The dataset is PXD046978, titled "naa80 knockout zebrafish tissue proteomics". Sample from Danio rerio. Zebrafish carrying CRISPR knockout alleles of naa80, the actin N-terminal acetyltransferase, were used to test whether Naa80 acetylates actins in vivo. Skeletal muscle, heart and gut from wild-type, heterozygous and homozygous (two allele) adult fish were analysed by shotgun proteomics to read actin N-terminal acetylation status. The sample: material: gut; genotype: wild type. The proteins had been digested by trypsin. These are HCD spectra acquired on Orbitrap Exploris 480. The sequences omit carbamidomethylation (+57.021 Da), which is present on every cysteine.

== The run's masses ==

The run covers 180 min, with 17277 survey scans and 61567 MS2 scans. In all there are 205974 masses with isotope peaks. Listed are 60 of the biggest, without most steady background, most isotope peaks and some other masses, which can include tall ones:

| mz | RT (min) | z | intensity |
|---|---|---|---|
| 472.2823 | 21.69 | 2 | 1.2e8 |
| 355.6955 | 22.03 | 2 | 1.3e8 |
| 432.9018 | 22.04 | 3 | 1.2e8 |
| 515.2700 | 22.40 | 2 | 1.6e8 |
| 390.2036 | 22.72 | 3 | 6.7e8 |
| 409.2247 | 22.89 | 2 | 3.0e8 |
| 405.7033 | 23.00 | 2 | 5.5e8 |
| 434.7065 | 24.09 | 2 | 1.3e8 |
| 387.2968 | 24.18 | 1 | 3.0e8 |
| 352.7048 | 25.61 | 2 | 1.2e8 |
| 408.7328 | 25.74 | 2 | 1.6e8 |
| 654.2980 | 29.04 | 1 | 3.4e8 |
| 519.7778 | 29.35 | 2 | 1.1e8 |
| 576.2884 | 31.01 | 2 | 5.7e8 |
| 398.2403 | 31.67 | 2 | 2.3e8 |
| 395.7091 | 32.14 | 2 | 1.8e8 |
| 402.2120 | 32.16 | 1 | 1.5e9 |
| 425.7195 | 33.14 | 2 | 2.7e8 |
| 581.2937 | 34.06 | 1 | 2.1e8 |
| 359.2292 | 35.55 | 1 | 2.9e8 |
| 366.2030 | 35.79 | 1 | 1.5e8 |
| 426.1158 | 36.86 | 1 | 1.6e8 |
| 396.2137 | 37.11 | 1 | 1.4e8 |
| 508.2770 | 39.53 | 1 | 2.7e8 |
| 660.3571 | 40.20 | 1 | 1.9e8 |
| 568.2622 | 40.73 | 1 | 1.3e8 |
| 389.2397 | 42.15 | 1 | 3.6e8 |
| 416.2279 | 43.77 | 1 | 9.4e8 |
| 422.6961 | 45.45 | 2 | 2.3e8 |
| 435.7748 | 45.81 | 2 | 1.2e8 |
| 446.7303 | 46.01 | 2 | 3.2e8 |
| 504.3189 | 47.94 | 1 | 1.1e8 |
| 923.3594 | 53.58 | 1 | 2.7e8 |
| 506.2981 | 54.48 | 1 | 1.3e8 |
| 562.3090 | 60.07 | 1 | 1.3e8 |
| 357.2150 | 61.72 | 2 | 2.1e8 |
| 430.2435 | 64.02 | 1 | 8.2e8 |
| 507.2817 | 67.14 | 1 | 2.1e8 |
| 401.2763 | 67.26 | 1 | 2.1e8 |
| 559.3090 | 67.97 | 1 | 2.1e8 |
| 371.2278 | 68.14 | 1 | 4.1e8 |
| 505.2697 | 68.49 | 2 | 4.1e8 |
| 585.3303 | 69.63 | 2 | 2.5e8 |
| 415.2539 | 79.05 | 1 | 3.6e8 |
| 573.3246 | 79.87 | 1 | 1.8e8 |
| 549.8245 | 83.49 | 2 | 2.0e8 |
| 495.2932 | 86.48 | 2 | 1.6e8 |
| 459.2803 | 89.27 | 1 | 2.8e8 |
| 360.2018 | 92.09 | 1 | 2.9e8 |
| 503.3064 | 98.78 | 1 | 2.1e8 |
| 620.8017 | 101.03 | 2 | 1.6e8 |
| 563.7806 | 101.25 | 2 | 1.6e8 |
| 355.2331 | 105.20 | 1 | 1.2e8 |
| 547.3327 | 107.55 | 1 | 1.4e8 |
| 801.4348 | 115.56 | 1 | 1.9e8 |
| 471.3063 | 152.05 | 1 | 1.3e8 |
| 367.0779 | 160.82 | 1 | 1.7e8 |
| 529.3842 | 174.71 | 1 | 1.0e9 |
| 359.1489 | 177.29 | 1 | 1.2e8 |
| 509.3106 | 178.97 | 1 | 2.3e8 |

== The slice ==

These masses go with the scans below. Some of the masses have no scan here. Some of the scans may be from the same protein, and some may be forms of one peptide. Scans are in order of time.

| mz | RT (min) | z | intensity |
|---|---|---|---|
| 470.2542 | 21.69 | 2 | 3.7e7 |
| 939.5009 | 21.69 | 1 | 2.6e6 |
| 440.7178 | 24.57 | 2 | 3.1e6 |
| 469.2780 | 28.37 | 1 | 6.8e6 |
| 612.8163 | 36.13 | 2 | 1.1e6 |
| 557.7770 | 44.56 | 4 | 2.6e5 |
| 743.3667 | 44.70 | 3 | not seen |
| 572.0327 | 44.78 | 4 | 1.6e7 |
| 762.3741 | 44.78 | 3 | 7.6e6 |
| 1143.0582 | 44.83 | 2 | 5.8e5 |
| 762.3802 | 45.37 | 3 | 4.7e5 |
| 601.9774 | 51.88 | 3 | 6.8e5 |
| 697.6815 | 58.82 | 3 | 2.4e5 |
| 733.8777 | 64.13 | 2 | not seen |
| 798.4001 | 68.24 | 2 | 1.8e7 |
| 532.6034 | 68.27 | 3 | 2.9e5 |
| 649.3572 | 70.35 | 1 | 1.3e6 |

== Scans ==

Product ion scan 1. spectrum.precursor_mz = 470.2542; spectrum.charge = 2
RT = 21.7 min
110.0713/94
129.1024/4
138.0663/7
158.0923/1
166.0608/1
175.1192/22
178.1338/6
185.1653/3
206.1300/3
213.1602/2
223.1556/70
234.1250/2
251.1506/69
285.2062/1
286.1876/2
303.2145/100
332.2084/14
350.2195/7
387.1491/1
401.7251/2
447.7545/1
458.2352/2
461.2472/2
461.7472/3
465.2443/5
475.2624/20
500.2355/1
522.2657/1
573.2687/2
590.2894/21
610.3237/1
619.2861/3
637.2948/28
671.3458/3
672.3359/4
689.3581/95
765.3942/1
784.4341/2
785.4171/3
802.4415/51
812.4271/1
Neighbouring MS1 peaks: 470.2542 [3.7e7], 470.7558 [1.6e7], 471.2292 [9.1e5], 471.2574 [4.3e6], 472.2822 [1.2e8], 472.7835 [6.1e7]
Top hit: HLVDGDKR
Probability: 99%
Peak identities: imm H at 110.0713 | y1-NH3 at 158.0923 | y1 at 175.1192 | int. LV-CO at 185.1653 | int. LV at 213.1602 | a2 at 223.1556 | b2 at 251.1506 | y2-H2O at 285.2062 | y2-NH3 at 286.1876 | y2 at 303.2145 | b3-H2O at 332.2084 | b3 at 350.2195 | int. VDGD at 387.1491 | y7++ at 401.7251 | y4-NH3 at 458.2352 | precursor-H2O++ at 461.2472 | b4 at 465.2443 | y4 at 475.2624 | b5 at 522.2657 | y5-NH3 at 573.2687 | y5 at 590.2894 | b6-H2O at 619.2861 | b6 at 637.2948 | y6-H2O at 671.3458 | y6-NH3 at 672.3359 | y6 at 689.3581 | b7 at 765.3942 | y7-H2O at 784.4341 | y7-NH3 at 785.4171 | y7 at 802.4415

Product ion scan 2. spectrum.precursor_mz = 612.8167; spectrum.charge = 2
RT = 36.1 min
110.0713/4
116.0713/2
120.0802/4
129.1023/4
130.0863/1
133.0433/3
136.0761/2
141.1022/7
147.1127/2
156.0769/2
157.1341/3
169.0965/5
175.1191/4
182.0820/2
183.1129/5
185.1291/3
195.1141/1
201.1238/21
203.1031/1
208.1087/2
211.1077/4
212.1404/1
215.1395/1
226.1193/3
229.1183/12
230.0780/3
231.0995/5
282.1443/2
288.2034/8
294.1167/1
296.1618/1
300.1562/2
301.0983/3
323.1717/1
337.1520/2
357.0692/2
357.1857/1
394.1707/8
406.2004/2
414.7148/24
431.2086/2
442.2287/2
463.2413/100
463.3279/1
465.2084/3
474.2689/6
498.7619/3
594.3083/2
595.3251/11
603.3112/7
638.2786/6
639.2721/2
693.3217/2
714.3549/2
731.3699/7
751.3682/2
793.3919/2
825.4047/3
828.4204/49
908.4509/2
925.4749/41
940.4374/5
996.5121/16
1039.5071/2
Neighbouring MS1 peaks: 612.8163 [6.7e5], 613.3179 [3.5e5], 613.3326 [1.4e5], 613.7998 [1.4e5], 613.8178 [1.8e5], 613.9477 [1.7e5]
Top hit: EVAPPQEGEIR
Probability: 99%
Peak identities: int. AP-CO at 141.1022 | int. AP at 169.0965 | y1 at 175.1191 | int. PP at 195.1141 | a2 at 201.1238 | b2-H2O at 211.1077 | int. PQ at 226.1193 | b2 at 229.1183 | b3-H2O at 282.1443 | y2 at 288.2034 | b3 at 300.1562 | int. PPQ at 323.1717 | y6-H2O++ at 357.1857 | y7-NH3++ at 406.2004 | y7++ at 414.7148 | y8++ at 463.2413 | y4 at 474.2689 | y9++ at 498.7619 | y5 at 603.3112 | int. PPQEGE at 638.2786 | y6 at 731.3699 | b7 at 751.3682 | y7 at 828.4204 | y8-NH3 at 908.4509 | y8 at 925.4749 | y9 at 996.5121

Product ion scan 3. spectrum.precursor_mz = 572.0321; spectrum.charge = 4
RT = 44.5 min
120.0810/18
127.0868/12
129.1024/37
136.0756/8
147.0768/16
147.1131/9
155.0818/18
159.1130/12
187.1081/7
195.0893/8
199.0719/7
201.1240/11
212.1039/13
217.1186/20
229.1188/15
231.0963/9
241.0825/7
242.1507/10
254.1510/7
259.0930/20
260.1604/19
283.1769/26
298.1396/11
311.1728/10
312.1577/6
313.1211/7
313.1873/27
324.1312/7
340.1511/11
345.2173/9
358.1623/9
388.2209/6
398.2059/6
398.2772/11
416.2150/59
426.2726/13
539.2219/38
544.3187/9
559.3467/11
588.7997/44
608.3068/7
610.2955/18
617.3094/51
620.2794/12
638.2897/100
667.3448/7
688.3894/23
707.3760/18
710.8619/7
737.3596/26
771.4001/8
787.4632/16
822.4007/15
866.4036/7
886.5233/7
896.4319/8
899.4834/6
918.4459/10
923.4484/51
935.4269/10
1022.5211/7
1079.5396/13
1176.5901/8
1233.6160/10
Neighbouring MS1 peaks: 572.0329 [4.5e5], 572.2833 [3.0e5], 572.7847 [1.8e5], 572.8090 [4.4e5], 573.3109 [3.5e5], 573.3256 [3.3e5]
Top hit: GHESAGVVESVGPGVTDYKPGDK
Probability: 99%
Peak identities: int. GP-CO at 127.0868 | y1-H2O at 129.1024 | imm Y at 136.0756 | y1 at 147.1131 | int. GP at 155.0818 | int. SV-CO at 159.1130 | int. SV at 187.1081 | b2 at 195.0893 | int. VT at 201.1240 | int. GPG at 212.1039 | int. VE at 229.1188 | int. VGP at 254.1510 | int. KPG at 283.1769 | int. VGPG at 311.1728 | b3 at 324.1312 | y4-H2O at 398.2059 | y4 at 416.2150 | b6 at 539.2219 | y11++ at 588.7997 | y12-H2O++ at 608.3068 | a7 at 610.2955 | y12++ at 617.3094 | b7-H2O at 620.2794 | b7 at 638.2897 | y6 at 707.3760 | b8 at 737.3596 | y7 at 822.4007 | b9 at 866.4036 | y8 at 923.4484 | b10-H2O at 935.4269 | y9 at 1022.5211 | y10 at 1079.5396 | y11 at 1176.5901 | y12 at 1233.6160

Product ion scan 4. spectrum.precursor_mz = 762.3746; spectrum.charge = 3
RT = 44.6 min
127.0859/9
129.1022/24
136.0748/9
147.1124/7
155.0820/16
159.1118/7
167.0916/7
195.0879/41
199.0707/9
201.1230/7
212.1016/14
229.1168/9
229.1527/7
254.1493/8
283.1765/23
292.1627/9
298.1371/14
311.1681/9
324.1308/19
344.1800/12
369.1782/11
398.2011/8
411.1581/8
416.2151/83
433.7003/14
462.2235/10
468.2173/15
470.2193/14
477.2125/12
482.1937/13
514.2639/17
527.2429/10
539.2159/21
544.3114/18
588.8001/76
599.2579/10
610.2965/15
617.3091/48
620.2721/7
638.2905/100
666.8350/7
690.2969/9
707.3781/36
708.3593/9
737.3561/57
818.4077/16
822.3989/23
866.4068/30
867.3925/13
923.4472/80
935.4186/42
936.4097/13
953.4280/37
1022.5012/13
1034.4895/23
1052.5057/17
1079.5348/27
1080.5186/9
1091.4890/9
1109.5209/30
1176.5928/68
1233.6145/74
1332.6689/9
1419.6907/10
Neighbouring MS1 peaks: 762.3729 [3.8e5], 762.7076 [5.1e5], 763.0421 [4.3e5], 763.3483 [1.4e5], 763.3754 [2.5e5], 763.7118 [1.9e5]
Same neutral mass as scan 3, at another charge and at about the same time. The peaks in common include that scan's y7, y8, y9, y10, y11, y11++, y12 and y12++.
Top hit: GHESAGVVESVGPGVTDYKPGDK
Probability: 99%
Peak identities: int. GP-CO at 127.0859 | y1-H2O at 129.1022 | imm Y at 136.0748 | y1 at 147.1124 | int. GP at 155.0820 | a2 at 167.0916 | b2 at 195.0879 | int. VT at 201.1230 | int. GPG at 212.1016 | int. VE at 229.1168 | int. VGP at 254.1493 | int. KPG at 283.1765 | int. YK at 292.1627 | int. VGPG at 311.1681 | b3 at 324.1308 | b8++ at 369.1782 | y4-H2O at 398.2011 | b4 at 411.1581 | y4 at 416.2151 | b9++ at 433.7003 | y8++ at 462.2235 | b10-H2O++ at 468.2173 | b10++ at 477.2125 | b5 at 482.1937 | b6 at 539.2159 | y5 at 544.3114 | y11++ at 588.8001 | a7 at 610.2965 | y12++ at 617.3091 | b7-H2O at 620.2721 | b7 at 638.2905 | y13++ at 666.8350 | y6 at 707.3781 | b8 at 737.3561 | y7 at 822.3989 | b9 at 866.4068 | y8 at 923.4472 | b10-H2O at 935.4186 | b10 at 953.4280 | y9 at 1022.5012 | b11-H2O at 1034.4895 | b11 at 1052.5057 | y10 at 1079.5348 | b12 at 1109.5209 | y11 at 1176.5928 | y12 at 1233.6145 | y13 at 1332.6689 | y14 at 1419.6907

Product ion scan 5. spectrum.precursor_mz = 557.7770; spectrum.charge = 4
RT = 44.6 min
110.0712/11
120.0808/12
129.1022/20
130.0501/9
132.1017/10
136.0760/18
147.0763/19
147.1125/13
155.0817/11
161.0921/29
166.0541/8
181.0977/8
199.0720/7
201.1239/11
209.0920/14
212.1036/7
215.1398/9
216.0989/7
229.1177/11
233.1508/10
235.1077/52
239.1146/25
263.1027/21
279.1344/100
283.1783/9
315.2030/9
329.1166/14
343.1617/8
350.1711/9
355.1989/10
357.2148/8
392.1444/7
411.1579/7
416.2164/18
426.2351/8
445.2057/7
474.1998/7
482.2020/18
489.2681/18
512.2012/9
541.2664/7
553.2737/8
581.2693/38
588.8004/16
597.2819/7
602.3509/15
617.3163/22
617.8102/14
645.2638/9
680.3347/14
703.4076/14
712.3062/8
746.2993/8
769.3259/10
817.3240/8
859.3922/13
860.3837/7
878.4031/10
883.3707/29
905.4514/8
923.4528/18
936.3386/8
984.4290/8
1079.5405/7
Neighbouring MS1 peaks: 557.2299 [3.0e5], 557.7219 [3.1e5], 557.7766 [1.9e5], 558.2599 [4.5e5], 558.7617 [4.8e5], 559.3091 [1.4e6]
Relative to scan 3, this peptide measures about 57.02 Da lighter. Recurring here: that scan's y1, y4, y8, y10, y11++ and y12++. Shifted by that mass: that scan's b6 to 482.2020 (b5 here), b7 to 581.2693 (b6 here), b8 to 680.3347 (b7 here).
Top hit: HESAGVVESVGPGVTDYKPGDK
Probability: 90%
Peak identities: imm H at 110.0712 | y1-H2O at 129.1022 | imm Y at 136.0760 | y1 at 147.1125 | int. GPG at 212.1036 | int. SAG at 216.0989 | a2 at 239.1146 | int. KPG at 283.1783 | int. PGVT at 355.1989 | y4 at 416.2164 | b5 at 482.2020 | precursor-H2O++++ at 553.2737 | b6 at 581.2693 | y11++ at 588.8004 | y12++ at 617.3163 | b7 at 680.3347 | b9-H2O at 878.4031 | y8-H2O at 905.4514 | y8 at 923.4528 | y10 at 1079.5405

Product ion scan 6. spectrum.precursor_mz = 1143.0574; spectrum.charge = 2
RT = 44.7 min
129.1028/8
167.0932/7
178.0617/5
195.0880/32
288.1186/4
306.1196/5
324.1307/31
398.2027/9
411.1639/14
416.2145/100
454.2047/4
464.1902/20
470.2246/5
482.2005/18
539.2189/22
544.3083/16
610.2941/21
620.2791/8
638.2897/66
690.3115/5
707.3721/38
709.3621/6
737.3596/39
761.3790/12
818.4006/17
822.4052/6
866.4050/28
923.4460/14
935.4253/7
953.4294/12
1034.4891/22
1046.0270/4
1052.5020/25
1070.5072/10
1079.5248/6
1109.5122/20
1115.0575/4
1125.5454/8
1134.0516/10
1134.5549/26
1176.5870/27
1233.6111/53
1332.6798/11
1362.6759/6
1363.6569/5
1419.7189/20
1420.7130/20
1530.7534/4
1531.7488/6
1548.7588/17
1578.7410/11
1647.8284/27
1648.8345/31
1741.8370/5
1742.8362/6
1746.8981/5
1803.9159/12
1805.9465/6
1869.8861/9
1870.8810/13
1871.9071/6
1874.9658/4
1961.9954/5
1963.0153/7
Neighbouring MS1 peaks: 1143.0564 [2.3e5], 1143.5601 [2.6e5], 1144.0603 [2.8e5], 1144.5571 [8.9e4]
Same neutral mass as scan 3, at another charge and at about the same time. Recurring here: that scan's b9, y4, y6, y7, y8, y10, y11 and y12.
Top hit: GHESAGVVESVGPGVTDYKPGDK
Probability: 99%
Peak identities: y1-H2O at 129.1028 | a2 at 167.0932 | b2 at 195.0880 | int. ESA at 288.1186 | b3-H2O at 306.1196 | b3 at 324.1307 | y4-H2O at 398.2027 | b4 at 411.1639 | y4 at 416.2145 | a5 at 454.2047 | b5-H2O at 464.1902 | int. PGVTD at 470.2246 | b5 at 482.2005 | b6 at 539.2189 | y5 at 544.3083 | a7 at 610.2941 | b7-H2O at 620.2791 | b7 at 638.2897 | y6 at 707.3721 | a8 at 709.3621 | b8 at 737.3596 | y7 at 822.4052 | b9 at 866.4050 | y8 at 923.4460 | b10-H2O at 935.4253 | b10 at 953.4294 | b11-H2O at 1034.4891 | y21++ at 1046.0270 | b11 at 1052.5020 | y10 at 1079.5248 | b12 at 1109.5122 | precursor-H2O++ at 1134.0516 | precursor-NH3++ at 1134.5549 | y11 at 1176.5870 | y12 at 1233.6111 | y13 at 1332.6798 | b15 at 1362.6759 | y14 at 1419.7189 | y14 isotope at 1420.7130 | y15-H2O at 1530.7534 | y15-NH3 at 1531.7488 | y15 at 1548.7588 | b17 at 1578.7410 | y16 at 1647.8284 | y16 isotope at 1648.8345 | y17 at 1746.8981 | y18 at 1803.9159 | b19 at 1869.8861 | b19 isotope at 1870.8810 | y19 at 1874.9658 | y20 at 1961.9954 | y20 isotope at 1963.0153

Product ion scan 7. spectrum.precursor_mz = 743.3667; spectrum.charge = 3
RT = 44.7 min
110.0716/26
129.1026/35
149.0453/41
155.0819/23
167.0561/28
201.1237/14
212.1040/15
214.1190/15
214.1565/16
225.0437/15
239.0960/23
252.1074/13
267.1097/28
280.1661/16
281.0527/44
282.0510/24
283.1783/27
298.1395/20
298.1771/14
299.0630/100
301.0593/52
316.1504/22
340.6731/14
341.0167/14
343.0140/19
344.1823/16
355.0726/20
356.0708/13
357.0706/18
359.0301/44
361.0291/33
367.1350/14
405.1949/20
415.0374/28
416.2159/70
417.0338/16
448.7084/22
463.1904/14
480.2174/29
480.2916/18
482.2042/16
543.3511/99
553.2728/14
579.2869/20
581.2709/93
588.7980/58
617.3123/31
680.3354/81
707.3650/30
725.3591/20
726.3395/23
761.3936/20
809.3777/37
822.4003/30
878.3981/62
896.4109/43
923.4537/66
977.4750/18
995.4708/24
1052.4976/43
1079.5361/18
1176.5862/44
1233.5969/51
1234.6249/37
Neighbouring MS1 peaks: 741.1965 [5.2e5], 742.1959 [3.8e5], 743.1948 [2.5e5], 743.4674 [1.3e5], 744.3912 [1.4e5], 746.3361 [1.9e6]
The same neutral mass as scan 5, in a different charge state and at about the same time. Shared peaks include that scan's b5, b6, b7, y4, y8, y10, y11++ and y12++.
Top hit: HESAGVVESVGPGVTDYKPGDK
Probability: 99%
Peak identities: imm H at 110.0716 | y1-H2O at 129.1026 | int. GP at 155.0819 | int. VT at 201.1237 | int. GPG at 212.1040 | b2 at 267.1097 | int. KPG at 283.1783 | int. VES-H2O at 298.1395 | int. VES at 316.1504 | b7++ at 340.6731 | b8++ at 405.1949 | y4 at 416.2159 | b9++ at 448.7084 | b5 at 482.2042 | a6 at 553.2728 | b6 at 581.2709 | y11++ at 588.7980 | y12++ at 617.3123 | b7 at 680.3354 | y6 at 707.3650 | b8 at 809.3777 | y7 at 822.4003 | b9-H2O at 878.3981 | b9 at 896.4109 | y8 at 923.4537 | b10-H2O at 977.4750 | b10 at 995.4708 | b11 at 1052.4976 | y10 at 1079.5361 | y11 at 1176.5862 | y12 at 1233.5969

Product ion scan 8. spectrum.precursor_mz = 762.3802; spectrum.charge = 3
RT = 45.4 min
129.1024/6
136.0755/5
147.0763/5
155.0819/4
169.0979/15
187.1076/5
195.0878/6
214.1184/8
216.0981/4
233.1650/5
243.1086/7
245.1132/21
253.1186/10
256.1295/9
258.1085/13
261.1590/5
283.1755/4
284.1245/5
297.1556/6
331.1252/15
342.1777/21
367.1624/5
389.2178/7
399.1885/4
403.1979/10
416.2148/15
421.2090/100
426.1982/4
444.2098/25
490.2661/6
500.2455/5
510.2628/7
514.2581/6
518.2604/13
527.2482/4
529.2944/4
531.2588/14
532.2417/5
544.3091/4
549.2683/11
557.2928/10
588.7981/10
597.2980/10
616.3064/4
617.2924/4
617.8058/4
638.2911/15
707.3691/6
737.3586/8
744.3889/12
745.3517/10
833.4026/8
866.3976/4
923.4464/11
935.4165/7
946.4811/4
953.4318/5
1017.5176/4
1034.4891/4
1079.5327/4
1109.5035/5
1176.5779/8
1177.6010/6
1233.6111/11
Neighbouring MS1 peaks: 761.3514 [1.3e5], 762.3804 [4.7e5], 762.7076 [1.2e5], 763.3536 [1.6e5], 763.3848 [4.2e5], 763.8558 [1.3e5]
The same precursor as scan 4. Recurring here: scan 4's y4, y5, y6, y8, y10, y11, y11++ and y12.
Top hit: GHESAGVVESVGPGVTDYKPGDK
Probability: 90%
Peak identities: y1-H2O at 129.1024 | imm Y at 136.0755 | b2 at 195.0878 | int. SAG at 216.0981 | y2-NH3 at 245.1132 | int. KPG at 283.1755 | int. YKP at 389.2178 | y4-NH3 at 399.1885 | y4 at 416.2148 | y10-H2O++ at 531.2588 | y5 at 544.3091 | y11++ at 588.7981 | b7 at 638.2911 | y6 at 707.3691 | b8 at 737.3586 | b9 at 866.3976 | y8 at 923.4464 | b10-H2O at 935.4165 | b10 at 953.4318 | b11-H2O at 1034.4891 | y10 at 1079.5327 | y11 at 1176.5779 | y12 at 1233.6111

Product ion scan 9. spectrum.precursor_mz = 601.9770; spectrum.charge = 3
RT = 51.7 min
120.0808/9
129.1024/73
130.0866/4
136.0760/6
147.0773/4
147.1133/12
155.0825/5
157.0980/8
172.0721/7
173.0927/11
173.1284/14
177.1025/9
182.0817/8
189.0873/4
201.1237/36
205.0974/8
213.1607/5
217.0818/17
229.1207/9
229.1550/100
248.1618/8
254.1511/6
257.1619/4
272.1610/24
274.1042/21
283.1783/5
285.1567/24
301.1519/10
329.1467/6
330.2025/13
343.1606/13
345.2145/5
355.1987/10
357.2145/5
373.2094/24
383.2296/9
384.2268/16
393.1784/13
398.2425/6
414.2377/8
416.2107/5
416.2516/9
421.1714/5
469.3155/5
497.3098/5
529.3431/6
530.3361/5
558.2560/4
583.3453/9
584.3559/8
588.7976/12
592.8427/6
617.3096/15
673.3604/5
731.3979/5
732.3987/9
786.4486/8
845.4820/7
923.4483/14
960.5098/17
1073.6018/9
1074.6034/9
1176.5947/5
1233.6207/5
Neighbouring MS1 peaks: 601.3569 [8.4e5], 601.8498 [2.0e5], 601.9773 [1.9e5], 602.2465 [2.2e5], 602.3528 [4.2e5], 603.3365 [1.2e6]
Relative to scan 7, the neutral mass is about 424.17 Da lighter. The peaks in common include that scan's y4, y8, y11, y11++, y12 and y12++. Shifted by that mass: scan 7's b6 to 157.0980 (b2 here).
Top hit: GVVESVGPGVTDYKPGDK
Probability: 90%
Peak identities: a2 at 129.1024 | y1-NH3 at 130.0866 | imm Y at 136.0760 | y1 at 147.1133 | b2 at 157.0980 | int. VGP at 254.1511 | int. KPG at 283.1783 | y3-H2O at 301.1519 | int. PGVT at 355.1987 | y4 at 416.2107 | y11++ at 588.7976 | y12++ at 617.3096 | y8 at 923.4483 | y11 at 1176.5947 | y12 at 1233.6207

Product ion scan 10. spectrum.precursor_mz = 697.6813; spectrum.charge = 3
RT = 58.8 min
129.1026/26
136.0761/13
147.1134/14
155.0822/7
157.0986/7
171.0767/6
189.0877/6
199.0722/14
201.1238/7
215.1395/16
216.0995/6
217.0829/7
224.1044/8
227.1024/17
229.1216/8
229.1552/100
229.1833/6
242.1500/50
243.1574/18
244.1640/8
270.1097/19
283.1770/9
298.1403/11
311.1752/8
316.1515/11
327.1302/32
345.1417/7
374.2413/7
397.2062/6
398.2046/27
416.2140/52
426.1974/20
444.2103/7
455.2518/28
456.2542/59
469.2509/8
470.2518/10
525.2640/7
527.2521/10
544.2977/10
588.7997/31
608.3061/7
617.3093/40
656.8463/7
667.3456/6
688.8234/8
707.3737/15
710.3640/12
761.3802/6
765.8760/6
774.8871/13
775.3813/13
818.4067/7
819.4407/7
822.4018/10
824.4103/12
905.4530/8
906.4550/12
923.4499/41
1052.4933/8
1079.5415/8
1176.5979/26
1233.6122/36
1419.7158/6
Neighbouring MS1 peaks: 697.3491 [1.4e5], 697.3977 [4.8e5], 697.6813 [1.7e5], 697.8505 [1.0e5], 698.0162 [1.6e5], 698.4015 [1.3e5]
Compared with scan 7, this peptide measures about 137.06 Da lighter. The peaks in common include scan 7's y6, y7, y8, y10, y11, y11++, y12 and y12++. Shifted by that mass: scan 7's b5 to 345.1417 (b4 here), b6 to 444.2103 (b5 here).
Top hit: ESAGVVESVGPGVTDYKPGDK
Probability: 99%
Peak identities: y1-H2O at 129.1026 | imm Y at 136.0761 | y1 at 147.1134 | int. GP at 155.0822 | int. GV at 157.0986 | a2 at 189.0877 | b2-H2O at 199.0722 | int. VT at 201.1238 | int. SAG at 216.0995 | b2 at 217.0829 | b3-H2O at 270.1097 | int. KPG at 283.1770 | int. VES-H2O at 298.1403 | int. VGPG at 311.1752 | int. VES at 316.1515 | b4-H2O at 327.1302 | b4 at 345.1417 | y4-H2O at 398.2046 | y4 at 416.2140 | b5-H2O at 426.1974 | b5 at 444.2103 | b6-H2O at 525.2640 | y11++ at 588.7997 | y12-H2O++ at 608.3061 | y12++ at 617.3093 | y6 at 707.3737 | y14++ at 710.3640 | y15-H2O++ at 765.8760 | y15++ at 774.8871 | y7 at 822.4018 | y16++ at 824.4103 | b19-H2O++ at 906.4550 | y8 at 923.4499 | y10 at 1079.5415 | y11 at 1176.5979 | y12 at 1233.6122 | y14 at 1419.7158

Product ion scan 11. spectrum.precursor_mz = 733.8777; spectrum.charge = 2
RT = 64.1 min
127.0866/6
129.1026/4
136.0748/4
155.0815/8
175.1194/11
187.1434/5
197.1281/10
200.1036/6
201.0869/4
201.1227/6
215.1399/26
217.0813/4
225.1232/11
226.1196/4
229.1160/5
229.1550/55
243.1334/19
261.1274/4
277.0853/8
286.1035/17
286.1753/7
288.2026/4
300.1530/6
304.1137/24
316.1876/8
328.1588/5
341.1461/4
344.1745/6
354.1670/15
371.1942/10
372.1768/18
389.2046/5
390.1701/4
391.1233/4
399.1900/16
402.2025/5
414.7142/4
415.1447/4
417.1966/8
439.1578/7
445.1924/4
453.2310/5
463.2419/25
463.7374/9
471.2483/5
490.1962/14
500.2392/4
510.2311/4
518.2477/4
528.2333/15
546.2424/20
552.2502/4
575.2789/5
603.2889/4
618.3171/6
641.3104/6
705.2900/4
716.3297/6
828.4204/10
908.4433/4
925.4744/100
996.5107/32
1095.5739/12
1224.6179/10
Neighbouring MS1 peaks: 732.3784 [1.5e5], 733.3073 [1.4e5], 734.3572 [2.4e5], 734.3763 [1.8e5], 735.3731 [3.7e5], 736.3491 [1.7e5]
Relative to scan 2, the neutral mass is about 242.12 Da heavier. The peaks in common include scan 2's y1, y2, y7, y7++, y8, y8++ and y9. Moved by the same mass: that scan's b2 to 471.2483 (b4 here).
Top hit: EIEVAPPQEGEIR
Probability: 99%
Peak identities: y1 at 175.1194 | int. EV-CO at 201.1227 | a2 at 215.1399 | b2-H2O at 225.1232 | int. PQ at 226.1196 | int. EV at 229.1160 | b2 at 243.1334 | y2 at 288.2026 | int. EVA at 300.1530 | b3-H2O at 354.1670 | b3 at 372.1768 | y7++ at 414.7142 | b4-H2O at 453.2310 | y8++ at 463.2419 | b4 at 471.2483 | y7 at 828.4204 | y8-NH3 at 908.4433 | y8 at 925.4744 | y9 at 996.5107 | y10 at 1095.5739 | y11 at 1224.6179

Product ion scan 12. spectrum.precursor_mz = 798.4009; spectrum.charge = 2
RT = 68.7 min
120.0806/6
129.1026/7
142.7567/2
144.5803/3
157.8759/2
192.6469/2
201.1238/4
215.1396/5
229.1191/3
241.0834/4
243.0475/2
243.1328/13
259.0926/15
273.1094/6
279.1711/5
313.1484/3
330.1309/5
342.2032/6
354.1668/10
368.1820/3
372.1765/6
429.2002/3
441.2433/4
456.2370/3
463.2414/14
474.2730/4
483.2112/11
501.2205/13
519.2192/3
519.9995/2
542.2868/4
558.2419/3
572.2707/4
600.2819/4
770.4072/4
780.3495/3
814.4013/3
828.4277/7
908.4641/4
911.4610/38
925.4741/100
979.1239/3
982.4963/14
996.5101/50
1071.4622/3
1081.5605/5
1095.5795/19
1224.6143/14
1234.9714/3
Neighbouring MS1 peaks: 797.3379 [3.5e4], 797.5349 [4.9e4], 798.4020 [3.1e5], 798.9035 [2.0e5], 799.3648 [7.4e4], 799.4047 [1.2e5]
Compared with scan 11, this peptide measures about 129.05 Da heavier. Shared peaks include that scan's y7, y8, y8++, y9, y10 and y11. Shifted by that mass: that scan's b2 to 372.1765 (b3 here), b3 to 501.2205 (b4 here), b4 to 600.2819 (b5 here).
Top hit: EEIEVAPPQEGEIR
Probability: 99%
Peak identities: int. EV-CO at 201.1238 | int. EI-CO at 215.1396 | int. EV at 229.1191 | b2-H2O at 241.0834 | int. EI at 243.1328 | b2 at 259.0926 | int. IEV at 342.2032 | b3-H2O at 354.1668 | b3 at 372.1765 | int. EGEI at 429.2002 | y8++ at 463.2414 | y4 at 474.2730 | b4-H2O at 483.2112 | b4 at 501.2205 | b5 at 600.2819 | y7 at 828.4277 | y8 at 925.4741 | y9 at 996.5101 | y10 at 1095.5795 | y11 at 1224.6143

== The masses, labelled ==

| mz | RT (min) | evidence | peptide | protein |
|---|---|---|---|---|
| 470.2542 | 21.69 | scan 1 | HLVDGDKR | adh8a |
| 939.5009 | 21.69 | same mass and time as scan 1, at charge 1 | HLVDGDKR | adh8a |
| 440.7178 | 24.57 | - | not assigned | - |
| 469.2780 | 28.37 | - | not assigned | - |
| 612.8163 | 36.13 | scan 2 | EVAPPQEGEIR | adh8a |
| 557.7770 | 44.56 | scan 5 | HESAGVVESVGPGVTDYKPGDK | adh8a |
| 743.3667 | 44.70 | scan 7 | HESAGVVESVGPGVTDYKPGDK | adh8a |
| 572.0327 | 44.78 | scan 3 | GHESAGVVESVGPGVTDYKPGDK | adh8a |
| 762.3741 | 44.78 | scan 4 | GHESAGVVESVGPGVTDYKPGDK | adh8a |
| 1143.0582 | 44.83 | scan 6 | GHESAGVVESVGPGVTDYKPGDK | adh8a |
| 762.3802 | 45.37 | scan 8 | GHESAGVVESVGPGVTDYKPGDK | adh8a |
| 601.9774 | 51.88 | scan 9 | GVVESVGPGVTDYKPGDK | adh8a |
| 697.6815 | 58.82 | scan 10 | ESAGVVESVGPGVTDYKPGDK | adh8a |
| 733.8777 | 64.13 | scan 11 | EIEVAPPQEGEIR | adh8a |
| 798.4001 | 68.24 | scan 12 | EEIEVAPPQEGEIR | adh8a |
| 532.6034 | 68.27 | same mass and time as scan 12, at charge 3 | EEIEVAPPQEGEIR | adh8a |
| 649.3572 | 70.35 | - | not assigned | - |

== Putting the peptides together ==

- Scans 1, 2, 3, 4, 5, 6, 7, 8, 9, 10, 11 and 12: 8 peptides of Alcohol dehydrogenase 8a (adh8a, Q6P0S5). These scans cover residues 25-38, 53-60 and 67-89 of its 377 residues.